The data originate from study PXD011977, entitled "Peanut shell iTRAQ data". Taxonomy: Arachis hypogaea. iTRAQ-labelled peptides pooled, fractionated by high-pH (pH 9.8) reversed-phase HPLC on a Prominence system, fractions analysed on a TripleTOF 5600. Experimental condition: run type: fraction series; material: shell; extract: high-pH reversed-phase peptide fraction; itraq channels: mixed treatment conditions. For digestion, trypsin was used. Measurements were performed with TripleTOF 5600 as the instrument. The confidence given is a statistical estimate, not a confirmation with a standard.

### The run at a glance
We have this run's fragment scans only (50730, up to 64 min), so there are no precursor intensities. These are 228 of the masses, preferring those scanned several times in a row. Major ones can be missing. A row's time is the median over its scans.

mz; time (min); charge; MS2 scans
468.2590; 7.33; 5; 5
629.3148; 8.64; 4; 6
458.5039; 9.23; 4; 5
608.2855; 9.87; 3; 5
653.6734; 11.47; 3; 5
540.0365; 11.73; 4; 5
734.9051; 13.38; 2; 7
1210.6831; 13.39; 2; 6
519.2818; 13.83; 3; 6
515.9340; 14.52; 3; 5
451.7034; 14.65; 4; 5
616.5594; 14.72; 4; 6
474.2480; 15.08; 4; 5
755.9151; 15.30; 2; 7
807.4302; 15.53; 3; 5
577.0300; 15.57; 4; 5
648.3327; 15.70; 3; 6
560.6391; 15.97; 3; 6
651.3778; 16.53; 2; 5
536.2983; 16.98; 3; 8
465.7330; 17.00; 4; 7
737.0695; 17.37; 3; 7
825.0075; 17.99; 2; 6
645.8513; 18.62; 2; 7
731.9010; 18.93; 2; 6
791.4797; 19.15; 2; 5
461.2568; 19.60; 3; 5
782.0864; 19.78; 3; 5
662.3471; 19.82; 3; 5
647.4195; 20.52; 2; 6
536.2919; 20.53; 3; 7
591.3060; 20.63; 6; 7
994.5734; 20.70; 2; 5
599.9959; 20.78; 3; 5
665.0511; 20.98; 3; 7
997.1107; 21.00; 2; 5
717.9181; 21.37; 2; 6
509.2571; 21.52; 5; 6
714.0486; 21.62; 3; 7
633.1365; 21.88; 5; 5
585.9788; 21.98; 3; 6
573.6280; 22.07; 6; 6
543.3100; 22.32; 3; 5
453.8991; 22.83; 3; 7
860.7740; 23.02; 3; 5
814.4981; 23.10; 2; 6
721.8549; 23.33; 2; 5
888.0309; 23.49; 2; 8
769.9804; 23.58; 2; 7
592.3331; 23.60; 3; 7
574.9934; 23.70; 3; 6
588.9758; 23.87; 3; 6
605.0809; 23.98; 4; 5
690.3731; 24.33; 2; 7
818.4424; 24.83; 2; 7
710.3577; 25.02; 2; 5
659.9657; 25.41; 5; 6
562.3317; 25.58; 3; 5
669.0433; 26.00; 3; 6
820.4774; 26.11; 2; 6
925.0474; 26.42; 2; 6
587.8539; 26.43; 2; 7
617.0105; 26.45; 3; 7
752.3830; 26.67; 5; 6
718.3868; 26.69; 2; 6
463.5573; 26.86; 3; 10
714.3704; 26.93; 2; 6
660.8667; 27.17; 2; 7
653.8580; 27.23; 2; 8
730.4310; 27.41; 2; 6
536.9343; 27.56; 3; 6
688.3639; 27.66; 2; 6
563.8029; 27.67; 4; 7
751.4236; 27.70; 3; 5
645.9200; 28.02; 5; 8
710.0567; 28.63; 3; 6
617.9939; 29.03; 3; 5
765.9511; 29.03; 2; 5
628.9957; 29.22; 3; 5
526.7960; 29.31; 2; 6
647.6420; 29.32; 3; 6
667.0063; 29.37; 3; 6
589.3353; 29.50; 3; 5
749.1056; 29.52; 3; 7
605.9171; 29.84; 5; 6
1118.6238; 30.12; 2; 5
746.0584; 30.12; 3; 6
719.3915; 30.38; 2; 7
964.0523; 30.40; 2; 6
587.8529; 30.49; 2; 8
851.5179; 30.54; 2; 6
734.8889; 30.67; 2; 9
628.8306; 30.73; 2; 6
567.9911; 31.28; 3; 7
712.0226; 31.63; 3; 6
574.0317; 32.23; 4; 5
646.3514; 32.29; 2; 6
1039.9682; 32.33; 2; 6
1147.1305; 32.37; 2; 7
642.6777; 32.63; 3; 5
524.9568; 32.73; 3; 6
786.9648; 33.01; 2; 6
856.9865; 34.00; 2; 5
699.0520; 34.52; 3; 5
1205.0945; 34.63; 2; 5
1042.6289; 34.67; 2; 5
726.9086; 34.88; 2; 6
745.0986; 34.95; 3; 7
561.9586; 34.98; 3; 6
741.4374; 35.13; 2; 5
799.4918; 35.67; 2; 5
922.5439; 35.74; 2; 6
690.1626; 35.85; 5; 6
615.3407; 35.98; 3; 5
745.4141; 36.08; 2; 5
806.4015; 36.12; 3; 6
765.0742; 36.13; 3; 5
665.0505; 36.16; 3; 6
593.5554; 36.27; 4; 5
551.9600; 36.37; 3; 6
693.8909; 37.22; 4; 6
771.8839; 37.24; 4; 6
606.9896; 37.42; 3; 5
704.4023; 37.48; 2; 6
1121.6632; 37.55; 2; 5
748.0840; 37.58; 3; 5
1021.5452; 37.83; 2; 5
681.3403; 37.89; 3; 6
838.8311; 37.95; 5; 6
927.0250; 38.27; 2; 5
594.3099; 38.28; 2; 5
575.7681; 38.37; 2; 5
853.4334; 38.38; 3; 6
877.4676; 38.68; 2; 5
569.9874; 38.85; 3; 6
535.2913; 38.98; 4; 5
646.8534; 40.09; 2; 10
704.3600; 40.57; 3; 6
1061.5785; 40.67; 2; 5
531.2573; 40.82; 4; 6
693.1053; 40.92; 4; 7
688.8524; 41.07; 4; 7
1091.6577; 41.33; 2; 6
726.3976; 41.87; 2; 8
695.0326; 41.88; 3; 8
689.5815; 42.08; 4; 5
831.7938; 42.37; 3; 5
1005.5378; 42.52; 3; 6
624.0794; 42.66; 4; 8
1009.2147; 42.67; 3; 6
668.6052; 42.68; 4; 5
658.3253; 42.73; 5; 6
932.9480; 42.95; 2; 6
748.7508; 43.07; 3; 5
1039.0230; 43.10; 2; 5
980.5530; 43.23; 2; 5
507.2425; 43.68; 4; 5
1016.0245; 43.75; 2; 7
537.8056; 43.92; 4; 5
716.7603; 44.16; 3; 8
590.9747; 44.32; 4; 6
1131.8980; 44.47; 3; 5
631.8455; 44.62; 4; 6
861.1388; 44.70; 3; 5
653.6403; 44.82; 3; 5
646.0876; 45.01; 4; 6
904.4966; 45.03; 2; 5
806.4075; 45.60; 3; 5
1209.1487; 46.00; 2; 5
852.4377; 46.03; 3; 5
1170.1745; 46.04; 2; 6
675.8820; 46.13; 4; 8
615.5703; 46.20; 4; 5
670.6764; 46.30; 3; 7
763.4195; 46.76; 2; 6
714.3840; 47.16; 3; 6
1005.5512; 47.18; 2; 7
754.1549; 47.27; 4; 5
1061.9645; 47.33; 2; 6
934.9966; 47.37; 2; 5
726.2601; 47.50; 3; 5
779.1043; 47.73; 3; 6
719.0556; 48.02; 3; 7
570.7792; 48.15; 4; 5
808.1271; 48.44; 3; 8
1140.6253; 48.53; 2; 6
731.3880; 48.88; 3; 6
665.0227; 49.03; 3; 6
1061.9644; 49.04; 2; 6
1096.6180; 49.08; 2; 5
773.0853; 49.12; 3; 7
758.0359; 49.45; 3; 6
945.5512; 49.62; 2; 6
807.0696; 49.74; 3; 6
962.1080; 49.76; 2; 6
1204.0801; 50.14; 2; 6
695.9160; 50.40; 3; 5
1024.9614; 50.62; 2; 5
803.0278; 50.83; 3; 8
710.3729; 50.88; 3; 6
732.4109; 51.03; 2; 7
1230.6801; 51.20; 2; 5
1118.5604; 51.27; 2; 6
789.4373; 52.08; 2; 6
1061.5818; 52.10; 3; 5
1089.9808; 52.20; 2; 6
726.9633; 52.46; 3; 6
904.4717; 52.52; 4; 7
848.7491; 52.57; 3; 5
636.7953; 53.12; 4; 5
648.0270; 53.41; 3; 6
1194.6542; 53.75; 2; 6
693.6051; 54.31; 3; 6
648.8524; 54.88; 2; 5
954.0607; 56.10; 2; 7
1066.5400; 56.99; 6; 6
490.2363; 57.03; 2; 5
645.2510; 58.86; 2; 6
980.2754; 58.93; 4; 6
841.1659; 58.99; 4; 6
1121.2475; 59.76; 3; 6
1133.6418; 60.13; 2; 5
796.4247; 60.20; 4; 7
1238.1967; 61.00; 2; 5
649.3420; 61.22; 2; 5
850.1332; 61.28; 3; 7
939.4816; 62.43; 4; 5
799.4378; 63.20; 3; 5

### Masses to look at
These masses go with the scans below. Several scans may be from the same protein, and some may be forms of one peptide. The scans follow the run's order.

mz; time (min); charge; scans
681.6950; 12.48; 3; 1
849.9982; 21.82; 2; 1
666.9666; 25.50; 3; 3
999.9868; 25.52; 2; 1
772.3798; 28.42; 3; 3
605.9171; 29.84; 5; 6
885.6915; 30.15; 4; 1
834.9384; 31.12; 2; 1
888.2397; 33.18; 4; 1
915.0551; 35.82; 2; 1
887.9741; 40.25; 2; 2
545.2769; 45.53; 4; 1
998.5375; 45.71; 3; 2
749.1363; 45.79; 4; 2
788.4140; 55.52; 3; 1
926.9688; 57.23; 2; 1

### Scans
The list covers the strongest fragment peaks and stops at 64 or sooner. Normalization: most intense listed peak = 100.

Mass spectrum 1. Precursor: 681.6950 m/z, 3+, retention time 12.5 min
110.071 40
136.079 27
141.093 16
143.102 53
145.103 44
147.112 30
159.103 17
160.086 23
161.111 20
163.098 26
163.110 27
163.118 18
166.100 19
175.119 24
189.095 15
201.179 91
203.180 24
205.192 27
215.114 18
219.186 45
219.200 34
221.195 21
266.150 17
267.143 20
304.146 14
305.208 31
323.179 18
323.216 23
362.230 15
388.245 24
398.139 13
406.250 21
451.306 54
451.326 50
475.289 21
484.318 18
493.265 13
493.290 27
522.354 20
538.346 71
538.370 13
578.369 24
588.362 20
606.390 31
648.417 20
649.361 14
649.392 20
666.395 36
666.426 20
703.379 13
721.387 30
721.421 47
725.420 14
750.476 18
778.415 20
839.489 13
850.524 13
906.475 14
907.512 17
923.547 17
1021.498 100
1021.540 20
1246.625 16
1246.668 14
Ion assignments: 451.326 is y1, 538.346 is y2, 666.395 is y3, 923.547 is y6, 406.250 is b1, 493.290 is b2, 721.387 is b4, 778.415 is b5, 906.475 is b6, 1021.498 is b7, 649.392 is y3-NH3, 475.289 is b2-H2O, 588.362 is b3-H2O, 703.379 is b4-H2O, 1246.625 is b10-H2O, 578.369 is a3, 305.208 is cleaved tag
ID: (+304.21)-TSIDGQDVGSIQSK(+304.21) - 99%

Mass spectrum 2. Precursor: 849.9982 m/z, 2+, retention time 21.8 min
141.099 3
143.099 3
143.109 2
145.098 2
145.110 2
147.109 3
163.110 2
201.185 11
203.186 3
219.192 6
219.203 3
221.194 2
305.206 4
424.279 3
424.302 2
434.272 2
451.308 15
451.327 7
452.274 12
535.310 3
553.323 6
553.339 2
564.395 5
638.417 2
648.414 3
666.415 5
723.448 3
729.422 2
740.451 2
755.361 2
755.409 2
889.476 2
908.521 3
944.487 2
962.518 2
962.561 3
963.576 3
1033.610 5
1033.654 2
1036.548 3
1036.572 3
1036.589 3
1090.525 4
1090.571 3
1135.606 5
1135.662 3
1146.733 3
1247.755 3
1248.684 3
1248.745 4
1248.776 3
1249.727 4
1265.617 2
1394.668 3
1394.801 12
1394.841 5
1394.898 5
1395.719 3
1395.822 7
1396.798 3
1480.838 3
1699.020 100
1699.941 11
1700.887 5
Ion assignments: 564.395 is y2, 1146.733 is y8, 1247.755 is y9, 452.274 is b1, 553.323 is b2, 666.415 is b3, 723.448 is b4, 908.521 is b6, 1036.572 is b7, 1135.662 is b8, 1248.745 is b9, 535.310 is b2-H2O, 648.414 is b3-H2O, 424.279 is a1, 638.417 is a3
ID: (+304.21)-FTLGQGQVIK(+304.21) - 99%

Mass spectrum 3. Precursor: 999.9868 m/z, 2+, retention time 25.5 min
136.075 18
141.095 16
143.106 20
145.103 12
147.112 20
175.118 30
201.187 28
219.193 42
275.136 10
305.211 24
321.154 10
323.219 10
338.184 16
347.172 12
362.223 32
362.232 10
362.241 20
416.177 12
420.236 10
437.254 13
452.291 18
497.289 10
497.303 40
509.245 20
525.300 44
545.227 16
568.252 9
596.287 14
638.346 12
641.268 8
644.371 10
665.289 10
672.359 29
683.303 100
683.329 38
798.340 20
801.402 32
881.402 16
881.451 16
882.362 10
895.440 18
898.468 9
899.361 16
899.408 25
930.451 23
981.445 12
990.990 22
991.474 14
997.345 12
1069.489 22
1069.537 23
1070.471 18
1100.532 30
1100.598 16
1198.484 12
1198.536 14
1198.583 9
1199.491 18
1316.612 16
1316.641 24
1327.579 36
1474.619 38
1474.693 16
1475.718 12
Ion assignments: 175.118 is y1, 338.184 is y2, 509.245 is y4, 596.287 is y5, 683.303 is y6, 798.340 is y7, 1069.489 is y10, 1198.536 is y11, 1327.579 is y12, 1474.619 is y13, 362.232 is b1, 525.300 is b2, 672.359 is b3, 801.402 is b4, 930.451 is b5, 1316.641 is b9, 321.154 is y2-NH3, 665.289 is y6-H2O, 882.362 is y8-NH3, 981.445 is y9-NH3, 497.303 is a2, 644.371 is a3, 991.474 is precursor-NH3 2+, 136.075 is imm(Y), 305.211 is cleaved tag
ID: (+304.21)-GYFEEAVTDSSGNYR - 99%

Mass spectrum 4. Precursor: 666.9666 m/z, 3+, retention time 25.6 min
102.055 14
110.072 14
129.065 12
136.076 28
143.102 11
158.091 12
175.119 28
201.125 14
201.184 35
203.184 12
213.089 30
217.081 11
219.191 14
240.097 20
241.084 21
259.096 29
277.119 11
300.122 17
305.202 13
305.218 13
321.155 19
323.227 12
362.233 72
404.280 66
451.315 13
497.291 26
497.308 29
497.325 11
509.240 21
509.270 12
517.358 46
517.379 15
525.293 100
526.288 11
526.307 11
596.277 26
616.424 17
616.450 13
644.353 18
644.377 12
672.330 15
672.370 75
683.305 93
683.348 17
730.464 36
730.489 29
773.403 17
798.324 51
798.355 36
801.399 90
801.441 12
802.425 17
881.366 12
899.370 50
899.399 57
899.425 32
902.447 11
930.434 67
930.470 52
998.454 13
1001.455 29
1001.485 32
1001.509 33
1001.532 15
The same neutral mass as scan 3, in a different charge state and at about the same time. Recurring here: scan 3's b3, b4, b5, y1, y4, y5, y6 and y7.
Ion assignments: 175.119 is y1, 509.240 is y4, 596.277 is y5, 683.305 is y6, 798.324 is y7, 899.399 is y8, 998.454 is y9, 362.233 is b1, 525.293 is b2, 672.370 is b3, 801.399 is b4, 930.434 is b5, 1001.485 is b6, 158.091 is y1-NH3, 321.155 is y2-NH3, 881.366 is y8-H2O, 497.308 is a2, 644.377 is a3, 902.447 is a5, 217.081 is internal-TD, 277.119 is internal-FE, 102.055 is imm(E), 136.076 is imm(Y)
ID: (+304.21)-GYFEEAVTDSSGNYR - 99%

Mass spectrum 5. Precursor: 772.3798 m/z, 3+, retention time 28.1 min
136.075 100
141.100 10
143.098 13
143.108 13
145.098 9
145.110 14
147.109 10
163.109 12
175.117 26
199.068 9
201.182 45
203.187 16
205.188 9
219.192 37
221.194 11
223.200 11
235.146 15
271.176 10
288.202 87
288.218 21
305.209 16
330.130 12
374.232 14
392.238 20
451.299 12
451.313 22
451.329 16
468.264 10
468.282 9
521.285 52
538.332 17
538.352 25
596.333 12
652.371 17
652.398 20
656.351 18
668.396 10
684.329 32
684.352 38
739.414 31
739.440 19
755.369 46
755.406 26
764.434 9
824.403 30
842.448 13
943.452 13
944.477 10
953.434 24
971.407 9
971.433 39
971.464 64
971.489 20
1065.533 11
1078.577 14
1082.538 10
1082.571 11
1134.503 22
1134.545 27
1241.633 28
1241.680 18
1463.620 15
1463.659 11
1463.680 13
Ion assignments: 451.313 is y1, 538.352 is y2, 652.398 is y3, 739.414 is y4, 1082.571 is y7, 392.238 is b1, 521.285 is b2, 684.352 is b3, 971.464 is b6, 1134.545 is b7, 1463.659 is b10, 1065.533 is y7-NH3, 824.403 is b5-H2O, 953.434 is b6-H2O, 656.351 is a3, 330.130 is internal-VDD, 136.075 is imm(Y)
ID: (+304.21)-SEYASEYVDDLSNSK(+304.21) - 99%

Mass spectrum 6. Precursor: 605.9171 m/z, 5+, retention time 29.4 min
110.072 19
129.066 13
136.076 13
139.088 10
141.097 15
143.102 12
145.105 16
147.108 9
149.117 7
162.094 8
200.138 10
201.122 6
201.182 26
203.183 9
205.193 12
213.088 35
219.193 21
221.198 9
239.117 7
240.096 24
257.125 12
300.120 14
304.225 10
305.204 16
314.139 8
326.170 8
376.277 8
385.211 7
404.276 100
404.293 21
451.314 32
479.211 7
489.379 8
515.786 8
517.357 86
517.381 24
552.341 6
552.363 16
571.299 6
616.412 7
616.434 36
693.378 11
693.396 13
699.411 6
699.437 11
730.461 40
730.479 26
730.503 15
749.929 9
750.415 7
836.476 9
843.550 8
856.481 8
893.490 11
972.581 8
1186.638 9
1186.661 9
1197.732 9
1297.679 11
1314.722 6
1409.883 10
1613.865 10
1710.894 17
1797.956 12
Ion assignments: 451.314 is y1, 552.363 is y2, 699.411 is y3, 836.476 is y4, 893.490 is y5, 1186.638 is y8, 693.378 is y10 2+, 1613.865 is y12, 1710.894 is y13, 1797.956 is y14, 404.276 is b1, 517.357 is b2, 616.434 is b3, 730.479 is b4, 843.550 is b5, 1297.679 is y9-NH3, 489.379 is a2, 213.088 is internal-PD, 257.125 is internal-QQ, 300.120 is internal-SPD, 326.170 is internal-PDI, 110.072 is imm(H)
ID: (+304.21)-VLVNIEQQSPDIAQGVHGHM(+15.99)TK(+304.21) - 99%

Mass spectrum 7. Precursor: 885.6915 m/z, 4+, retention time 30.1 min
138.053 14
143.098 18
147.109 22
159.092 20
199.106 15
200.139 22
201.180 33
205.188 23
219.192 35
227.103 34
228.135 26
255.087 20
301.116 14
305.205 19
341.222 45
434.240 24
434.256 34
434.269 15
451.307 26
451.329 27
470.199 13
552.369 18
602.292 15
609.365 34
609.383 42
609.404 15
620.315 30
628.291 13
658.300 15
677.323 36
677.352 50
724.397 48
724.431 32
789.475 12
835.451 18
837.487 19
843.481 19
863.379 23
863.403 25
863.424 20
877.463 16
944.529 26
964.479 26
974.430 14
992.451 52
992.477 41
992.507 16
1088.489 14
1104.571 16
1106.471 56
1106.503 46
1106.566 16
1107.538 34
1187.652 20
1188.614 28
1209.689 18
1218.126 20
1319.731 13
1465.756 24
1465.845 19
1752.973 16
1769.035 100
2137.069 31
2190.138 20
Ion assignments: 451.307 is y1, 552.369 is y2, 609.383 is y3, 724.397 is y4, 837.487 is y5, 1209.689 is y9, 2137.069 is y17, 1104.571 is y18 2+, 434.256 is b1, 620.315 is b3, 677.352 is b4, 863.424 is b5, 992.451 is b6, 1106.503 is b7, 2190.138 is y18-H2O, 974.430 is b6-H2O, 1088.489 is b7-H2O, 159.092 is imm(W)
ID: (+304.21)-EGEGWENPEAGDEVQVHYTGTLLDGTK(+304.21) - 90%

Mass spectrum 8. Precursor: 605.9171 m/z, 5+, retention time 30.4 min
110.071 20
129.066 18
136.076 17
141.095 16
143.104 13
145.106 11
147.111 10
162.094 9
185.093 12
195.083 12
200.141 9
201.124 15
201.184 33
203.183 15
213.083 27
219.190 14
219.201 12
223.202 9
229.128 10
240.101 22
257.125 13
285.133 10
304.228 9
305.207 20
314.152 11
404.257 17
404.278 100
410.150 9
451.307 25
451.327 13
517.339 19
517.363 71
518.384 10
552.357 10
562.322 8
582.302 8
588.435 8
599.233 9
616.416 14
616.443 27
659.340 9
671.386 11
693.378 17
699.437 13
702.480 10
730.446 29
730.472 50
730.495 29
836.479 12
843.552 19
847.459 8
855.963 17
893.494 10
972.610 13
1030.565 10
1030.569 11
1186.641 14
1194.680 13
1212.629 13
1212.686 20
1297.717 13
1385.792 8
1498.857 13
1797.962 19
The same precursor as scan 6. The peaks in common include that scan's b4, b5, y2, y4, y5, y8, y10 2+ and y14.
Ion assignments: 451.327 is y1, 552.357 is y2, 836.479 is y4, 893.494 is y5, 1030.565 is y6, 1186.641 is y8, 693.378 is y10 2+, 855.963 is y13 2+, 1797.962 is y14, 404.278 is b1, 517.363 is b2, 616.443 is b3, 730.472 is b4, 843.552 is b5, 972.610 is b6, 1297.717 is b9-H2O, 588.435 is a3, 257.125 is internal-AQG, 110.071 is imm(H)
ID: (+304.21)-VLVNIEQQSPDIAQGVHGHM(+15.99)TK(+304.21) - 98%

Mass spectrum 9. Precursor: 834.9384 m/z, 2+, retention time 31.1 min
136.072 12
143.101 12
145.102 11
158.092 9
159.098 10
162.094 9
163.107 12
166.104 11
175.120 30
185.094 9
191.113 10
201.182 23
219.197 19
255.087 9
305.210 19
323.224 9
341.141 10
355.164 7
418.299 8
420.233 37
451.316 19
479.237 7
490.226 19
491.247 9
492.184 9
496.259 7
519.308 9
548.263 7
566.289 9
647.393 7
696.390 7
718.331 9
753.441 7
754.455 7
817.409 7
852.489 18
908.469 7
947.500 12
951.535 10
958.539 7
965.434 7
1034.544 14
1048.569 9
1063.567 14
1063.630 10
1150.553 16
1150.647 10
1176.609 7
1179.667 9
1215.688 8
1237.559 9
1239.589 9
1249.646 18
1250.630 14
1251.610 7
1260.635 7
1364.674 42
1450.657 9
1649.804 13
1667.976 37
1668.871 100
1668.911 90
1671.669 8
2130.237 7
Ion assignments: 175.120 is y1, 490.226 is y4, 718.331 is y6, 817.409 is y7, 1150.553 is y10, 1249.646 is y11, 420.233 is b1, 519.308 is b2, 852.489 is b5, 951.535 is b6, 1179.667 is b8, 158.092 is y1-NH3, 1668.871 is precursor, 305.210 is cleaved tag
ID: (+304.21)-DVSFVVLDEADR - 99%

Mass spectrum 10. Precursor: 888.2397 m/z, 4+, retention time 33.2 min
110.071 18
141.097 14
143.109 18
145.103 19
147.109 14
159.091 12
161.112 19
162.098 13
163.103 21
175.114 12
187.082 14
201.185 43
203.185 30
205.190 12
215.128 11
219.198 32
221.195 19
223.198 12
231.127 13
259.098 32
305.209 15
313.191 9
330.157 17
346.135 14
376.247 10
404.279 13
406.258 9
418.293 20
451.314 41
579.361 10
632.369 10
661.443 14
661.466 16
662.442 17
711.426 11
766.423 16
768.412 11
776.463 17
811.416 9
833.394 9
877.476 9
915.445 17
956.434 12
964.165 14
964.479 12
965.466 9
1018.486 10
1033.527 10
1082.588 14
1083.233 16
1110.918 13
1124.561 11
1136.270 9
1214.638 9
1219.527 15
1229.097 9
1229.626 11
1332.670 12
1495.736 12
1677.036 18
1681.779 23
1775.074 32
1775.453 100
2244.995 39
Ion assignments: 451.314 is y1, 661.466 is y3, 406.258 is b1, 768.412 is b5, 1495.736 is b11, 1681.779 is b13, 965.466 is b15 2+, 2244.995 is b17, 1229.097 is b19 2+, 956.434 is b15-H2O 2+, 1775.453 is precursor 2+, 110.071 is imm(H), 159.091 is imm(W), 305.209 is cleaved tag
ID: (+304.21)-TAAYGHFGRDDADFTWEIVK(+304.21)PLK(+304.21) - 90%

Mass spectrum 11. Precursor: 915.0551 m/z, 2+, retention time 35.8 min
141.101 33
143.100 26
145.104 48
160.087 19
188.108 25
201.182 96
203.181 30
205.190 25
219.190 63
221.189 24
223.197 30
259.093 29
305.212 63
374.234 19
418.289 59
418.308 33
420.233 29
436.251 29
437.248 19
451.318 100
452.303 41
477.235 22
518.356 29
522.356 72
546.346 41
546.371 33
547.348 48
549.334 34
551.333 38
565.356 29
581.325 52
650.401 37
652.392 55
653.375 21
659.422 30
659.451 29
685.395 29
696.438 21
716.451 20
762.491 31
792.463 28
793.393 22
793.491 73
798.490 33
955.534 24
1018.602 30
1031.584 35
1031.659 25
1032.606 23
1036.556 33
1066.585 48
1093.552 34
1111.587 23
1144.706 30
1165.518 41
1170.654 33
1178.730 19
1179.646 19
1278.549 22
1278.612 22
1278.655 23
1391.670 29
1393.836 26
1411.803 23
Ion assignments: 451.318 is y1, 522.356 is y2, 798.490 is y4, 1170.654 is y8, 1411.803 is y10, 418.289 is b1, 546.346 is b2, 659.451 is b3, 716.451 is b4, 1031.584 is b7, 1144.706 is b8, 518.356 is a2, 305.212 is cleaved tag
ID: (+304.21)-LQLGSIDLYAK(+304.21) - 99%

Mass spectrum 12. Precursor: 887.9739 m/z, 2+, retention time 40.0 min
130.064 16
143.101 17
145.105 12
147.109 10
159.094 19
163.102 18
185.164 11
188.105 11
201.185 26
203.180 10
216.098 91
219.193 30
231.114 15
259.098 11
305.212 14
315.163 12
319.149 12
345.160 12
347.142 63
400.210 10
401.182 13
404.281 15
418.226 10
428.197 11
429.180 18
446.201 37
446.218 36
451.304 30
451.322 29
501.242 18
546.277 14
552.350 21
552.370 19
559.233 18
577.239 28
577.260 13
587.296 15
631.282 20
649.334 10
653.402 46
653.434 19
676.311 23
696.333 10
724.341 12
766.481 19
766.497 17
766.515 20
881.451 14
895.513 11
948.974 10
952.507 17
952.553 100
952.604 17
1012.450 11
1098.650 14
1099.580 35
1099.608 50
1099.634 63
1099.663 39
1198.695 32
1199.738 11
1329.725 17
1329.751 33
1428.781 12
Ion assignments: 451.322 is y1, 552.370 is y2, 653.402 is y3, 766.497 is y4, 952.553 is y6, 1099.634 is y7, 1198.695 is y8, 1329.751 is y9, 1428.781 is y10, 216.098 is b2, 347.142 is b3, 446.201 is b4, 577.239 is b5, 676.311 is b6, 428.197 is b4-H2O, 429.180 is b4-NH3, 559.233 is b5-H2O, 188.105 is a2, 319.149 is a3, 231.114 is internal-MV, 345.160 is internal-NMV, 305.212 is cleaved tag
ID: TNMVMVFGEITTK(+304.21) - 99%

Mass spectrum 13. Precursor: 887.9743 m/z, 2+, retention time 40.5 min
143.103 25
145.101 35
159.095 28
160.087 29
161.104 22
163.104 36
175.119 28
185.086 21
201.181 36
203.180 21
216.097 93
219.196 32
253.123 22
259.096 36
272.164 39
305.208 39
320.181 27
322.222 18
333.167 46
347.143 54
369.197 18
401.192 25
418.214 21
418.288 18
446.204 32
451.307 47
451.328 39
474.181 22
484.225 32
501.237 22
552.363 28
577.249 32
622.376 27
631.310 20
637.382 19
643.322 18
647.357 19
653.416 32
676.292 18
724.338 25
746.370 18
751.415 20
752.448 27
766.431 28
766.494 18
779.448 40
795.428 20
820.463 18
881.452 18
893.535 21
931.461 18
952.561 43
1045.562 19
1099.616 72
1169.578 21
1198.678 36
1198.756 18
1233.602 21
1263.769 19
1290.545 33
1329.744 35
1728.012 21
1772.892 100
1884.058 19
Same precursor as scan 12 and at about the same time. Shared peaks include scan 12's b5, y2, y3, y4, y6, y7, y8 and y9.
Ion assignments: 552.363 is y2, 653.416 is y3, 766.494 is y4, 952.561 is y6, 1099.616 is y7, 1198.678 is y8, 1329.744 is y9, 216.097 is b2, 347.143 is b3, 446.204 is b4, 577.249 is b5
ID: TNMVMVFGEITTK(+304.21) - 99%

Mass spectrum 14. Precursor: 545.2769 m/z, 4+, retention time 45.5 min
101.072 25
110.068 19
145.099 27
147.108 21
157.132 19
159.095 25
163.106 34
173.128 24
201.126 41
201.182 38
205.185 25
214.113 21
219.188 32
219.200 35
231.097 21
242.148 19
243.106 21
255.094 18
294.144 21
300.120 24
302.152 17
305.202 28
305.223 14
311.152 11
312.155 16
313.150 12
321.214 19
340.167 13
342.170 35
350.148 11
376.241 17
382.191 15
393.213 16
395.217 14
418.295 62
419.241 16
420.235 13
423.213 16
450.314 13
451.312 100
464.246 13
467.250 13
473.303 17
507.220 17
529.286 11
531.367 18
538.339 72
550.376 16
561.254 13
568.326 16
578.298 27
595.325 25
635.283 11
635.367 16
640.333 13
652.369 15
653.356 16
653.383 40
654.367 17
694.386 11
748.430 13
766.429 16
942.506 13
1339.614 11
Ion assignments: no assignments
ID: unidentified

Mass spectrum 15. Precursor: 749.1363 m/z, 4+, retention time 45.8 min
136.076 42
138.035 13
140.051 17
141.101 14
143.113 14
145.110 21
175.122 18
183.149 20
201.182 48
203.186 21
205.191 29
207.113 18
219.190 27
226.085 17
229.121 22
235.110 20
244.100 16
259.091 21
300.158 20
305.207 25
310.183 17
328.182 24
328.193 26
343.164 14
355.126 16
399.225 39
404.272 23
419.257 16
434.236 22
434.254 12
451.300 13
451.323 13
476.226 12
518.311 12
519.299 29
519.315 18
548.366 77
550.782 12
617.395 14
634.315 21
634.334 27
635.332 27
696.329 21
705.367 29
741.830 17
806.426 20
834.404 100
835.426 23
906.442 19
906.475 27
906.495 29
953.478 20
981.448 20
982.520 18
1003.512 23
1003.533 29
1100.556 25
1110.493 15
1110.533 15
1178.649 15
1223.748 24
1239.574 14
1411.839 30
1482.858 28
Ion assignments: 434.236 is y4, 696.329 is y6, 906.475 is y8, 1003.512 is y9, 1100.556 is y10, 550.782 is y10 2+, 328.182 is b3, 399.225 is b4
ID: (+42.01)-ATIAVQEIRPPTLSATSDPPPIFDGTTR - 90%
Looks chimeric with: (+304.21)-VDDAEFEENEVYAIDIVASTGEGK(+304.21)PK(+304.21)/5 at m/z 748.38, with 548.366 is y2, 634.334 is b3, 705.367 is b4, 834.404 is b5, 1223.748 is y6, 1482.858 is y9

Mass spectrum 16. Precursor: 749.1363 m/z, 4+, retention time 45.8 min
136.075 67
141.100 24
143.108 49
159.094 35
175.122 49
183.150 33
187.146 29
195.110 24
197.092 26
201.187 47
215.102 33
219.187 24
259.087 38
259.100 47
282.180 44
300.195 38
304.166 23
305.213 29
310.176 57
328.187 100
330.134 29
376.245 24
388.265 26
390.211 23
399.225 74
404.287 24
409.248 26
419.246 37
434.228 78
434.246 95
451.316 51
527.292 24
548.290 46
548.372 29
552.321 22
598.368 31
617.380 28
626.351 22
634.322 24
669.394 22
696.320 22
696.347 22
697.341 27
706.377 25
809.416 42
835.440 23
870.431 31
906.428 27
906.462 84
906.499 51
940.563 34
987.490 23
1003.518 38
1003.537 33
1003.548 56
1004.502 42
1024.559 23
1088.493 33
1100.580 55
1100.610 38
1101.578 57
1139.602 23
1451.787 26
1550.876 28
Same precursor as scan 15 and at about the same time. Recurring here: scan 15's b3, b4, y4, y6, y8, y9 and y10.
Ion assignments: 175.122 is y1, 434.228 is y4, 696.320 is y6, 809.416 is y7, 906.462 is y8, 1003.518 is y9, 1100.580 is y10, 215.102 is b2, 328.187 is b3, 399.225 is b4, 626.351 is b6, 1024.559 is b9, 197.092 is b2-H2O, 310.176 is b3-H2O, 552.321 is b10-H2O 2+, 300.195 is a3, 527.292 is internal-QEIR, 1101.578 is y10 isotope
ID: (+42.01)-ATIAVQEIRPPTLSATSDPPPIFDGTTR - 90%

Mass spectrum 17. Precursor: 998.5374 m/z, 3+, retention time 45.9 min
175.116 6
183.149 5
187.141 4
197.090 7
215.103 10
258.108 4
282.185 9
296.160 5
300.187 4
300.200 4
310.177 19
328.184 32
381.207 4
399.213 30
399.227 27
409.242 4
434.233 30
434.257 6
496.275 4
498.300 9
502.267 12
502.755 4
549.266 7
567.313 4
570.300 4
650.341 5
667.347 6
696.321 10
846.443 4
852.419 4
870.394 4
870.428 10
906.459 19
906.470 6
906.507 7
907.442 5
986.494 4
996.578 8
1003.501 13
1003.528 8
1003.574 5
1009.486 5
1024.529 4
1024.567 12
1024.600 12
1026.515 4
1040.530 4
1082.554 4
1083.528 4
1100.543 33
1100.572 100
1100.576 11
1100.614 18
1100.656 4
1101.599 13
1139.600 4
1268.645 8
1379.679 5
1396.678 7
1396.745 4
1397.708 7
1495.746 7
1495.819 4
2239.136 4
Same neutral mass as scan 15, at another charge and at about the same time. Recurring here: that scan's b3, b4, y4, y6, y8, y9 and y10.
Ion assignments: 175.116 is y1, 434.233 is y4, 549.266 is y5, 696.321 is y6, 906.470 is y8, 1003.528 is y9, 502.267 is y9 2+, 1100.572 is y10, 2239.136 is y21, 215.103 is b2, 328.184 is b3, 399.227 is b4, 498.300 is b5, 1024.567 is b9, 986.494 is y9-NH3, 1082.554 is y10-H2O, 1083.528 is y10-NH3, 197.090 is b2-H2O, 310.177 is b3-H2O, 381.207 is b4-H2O, 300.187 is a3, 996.578 is a9, 258.108 is internal-QE, 296.160 is internal-PPT, 409.242 is internal-PPTL, 496.275 is internal-PPTLS, 567.313 is internal-PPTLSA, 667.347 is internal-PPPIFD
ID: (+42.01)-ATIAVQEIRPPTLSATSDPPPIFDGTTR - 90%

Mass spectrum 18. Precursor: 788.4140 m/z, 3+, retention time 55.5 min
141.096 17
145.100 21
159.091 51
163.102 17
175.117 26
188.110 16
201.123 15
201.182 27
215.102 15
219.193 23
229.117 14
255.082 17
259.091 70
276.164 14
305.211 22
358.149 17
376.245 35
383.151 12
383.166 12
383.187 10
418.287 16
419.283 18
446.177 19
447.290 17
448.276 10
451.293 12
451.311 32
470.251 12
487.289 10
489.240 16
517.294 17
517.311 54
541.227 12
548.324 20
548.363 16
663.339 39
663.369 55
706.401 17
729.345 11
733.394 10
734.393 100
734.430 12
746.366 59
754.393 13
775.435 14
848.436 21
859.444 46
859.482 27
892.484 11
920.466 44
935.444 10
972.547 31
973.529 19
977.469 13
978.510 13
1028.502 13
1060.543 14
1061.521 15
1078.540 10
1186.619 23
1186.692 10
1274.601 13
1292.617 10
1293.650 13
Ion assignments: 175.117 is y1, 276.164 is y2, 517.311 is y5, 746.366 is y7, 859.444 is y8, 972.547 is y9, 1186.619 is y11, 663.339 is y19 3+, 376.245 is b1, 447.290 is b2, 548.324 is b3, 663.369 is b4, 734.393 is b5, 920.466 is b6, 1078.540 is b8, 1292.617 is b10, 729.345 is y7-NH3, 1060.543 is b8-H2O, 1274.601 is b10-H2O, 419.283 is a2, 706.401 is a5, 159.091 is imm(W), 305.211 is cleaved tag
ID: (+304.21)-AATDAWGTVDVLINN(+0.98)AGITR - 95%

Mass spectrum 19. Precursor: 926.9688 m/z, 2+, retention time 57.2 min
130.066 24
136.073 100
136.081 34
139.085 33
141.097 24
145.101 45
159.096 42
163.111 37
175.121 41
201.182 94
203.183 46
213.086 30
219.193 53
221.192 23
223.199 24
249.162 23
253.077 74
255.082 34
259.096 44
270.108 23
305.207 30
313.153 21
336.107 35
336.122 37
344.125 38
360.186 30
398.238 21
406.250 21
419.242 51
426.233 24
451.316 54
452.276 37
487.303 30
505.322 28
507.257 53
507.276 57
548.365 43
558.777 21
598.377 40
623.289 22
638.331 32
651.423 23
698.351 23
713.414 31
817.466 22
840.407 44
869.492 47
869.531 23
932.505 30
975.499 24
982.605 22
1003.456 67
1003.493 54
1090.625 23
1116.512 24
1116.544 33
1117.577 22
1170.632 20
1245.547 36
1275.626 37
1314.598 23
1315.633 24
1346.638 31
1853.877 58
Ion assignments: 175.121 is y1, 419.242 is y3, 932.505 is y7, 1275.626 is y10, 1346.638 is y11, 507.276 is b2
ID: (+304.21)-SDAPMDVIWDIMR - 90%

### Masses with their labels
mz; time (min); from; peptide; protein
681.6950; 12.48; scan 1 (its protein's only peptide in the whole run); (+304.21)-TSIDGQDVGSIQSK(+304.21); Chalcone isomerase domain-containing protein (A0A444YGX3) (rests on one peptide)
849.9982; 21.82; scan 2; (+304.21)-FTLGQGQVIK(+304.21); peptidylprolyl isomerase (A0A445BN90)
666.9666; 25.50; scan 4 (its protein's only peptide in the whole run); (+304.21)-GYFEEAVTDSSGNYR; Carbohydrate-binding-like fold protein (A0A445CMQ2) (rests on one peptide)
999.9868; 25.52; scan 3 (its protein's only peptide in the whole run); (+304.21)-GYFEEAVTDSSGNYR; Carbohydrate-binding-like fold protein (A0A445CMQ2) (rests on one peptide)
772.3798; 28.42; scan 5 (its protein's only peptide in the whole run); (+304.21)-SEYASEYVDDLSNSK(+304.21); Uncharacterized protein (A0A445EW65) (rests on one peptide)
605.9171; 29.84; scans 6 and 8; (+304.21)-VLVNIEQQSPDIAQGVHGHM(+15.99)TK(+304.21); a variant or close relative of S-adenosylmethionine synthase (A0A444YIX8)
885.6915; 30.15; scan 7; (+304.21)-EGEGWENPEAGDEVQVHYTGTLLDGTK(+304.21); peptidylprolyl isomerase (A0A445BN90)
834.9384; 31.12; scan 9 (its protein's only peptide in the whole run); (+304.21)-DVSFVVLDEADR; Helicase ATP-binding domain-containing protein (A0A444ZNE5) (rests on one peptide)
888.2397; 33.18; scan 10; (+304.21)-TAAYGHFGRDDADFTWEIVK(+304.21)PLK(+304.21); S-adenosylmethionine synthase (A0A444YIX8)
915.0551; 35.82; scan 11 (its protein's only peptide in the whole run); (+304.21)-LQLGSIDLYAK(+304.21); Transglutaminase-like domain-containing protein (A0A445CNW0) (rests on one peptide)
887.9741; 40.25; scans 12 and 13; TNMVMVFGEITTK(+304.21); S-adenosylmethionine synthase (A0A444YIX8)
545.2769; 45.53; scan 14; not assigned; -
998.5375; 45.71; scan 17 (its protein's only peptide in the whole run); (+42.01)-ATIAVQEIRPPTLSATSDPPPIFDGTTR; glutathione transferase (A0A444YMV2) (rests on one peptide)
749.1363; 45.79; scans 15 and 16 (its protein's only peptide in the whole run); (+42.01)-ATIAVQEIRPPTLSATSDPPPIFDGTTR; glutathione transferase (A0A444YMV2) (rests on one peptide)
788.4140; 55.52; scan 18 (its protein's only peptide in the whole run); (+304.21)-AATDAWGTVDVLINN(+0.98)AGITR; 3-oxoacyl-[acyl-carrier-protein] reductase (A0A445B9N4) (rests on one peptide)
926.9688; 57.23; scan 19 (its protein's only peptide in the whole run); (+304.21)-SDAPMDVIWDIMR; tRNA (guanine(26)-N(2))-dimethyltransferase (A0A444X8R7) (rests on one peptide)

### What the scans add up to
- Scans 2 and 7: 2 peptides of peptidylprolyl isomerase (Ahy_A09g045817, A0A445BN90). These scans cover residues 54-80 and 93-102 of its 575 residues.
- Scans 6, 8, 10, 12 and 13: 3 peptides of S-adenosylmethionine synthase (Ahy_B06g080772, A0A444YIX8) or of its close relatives.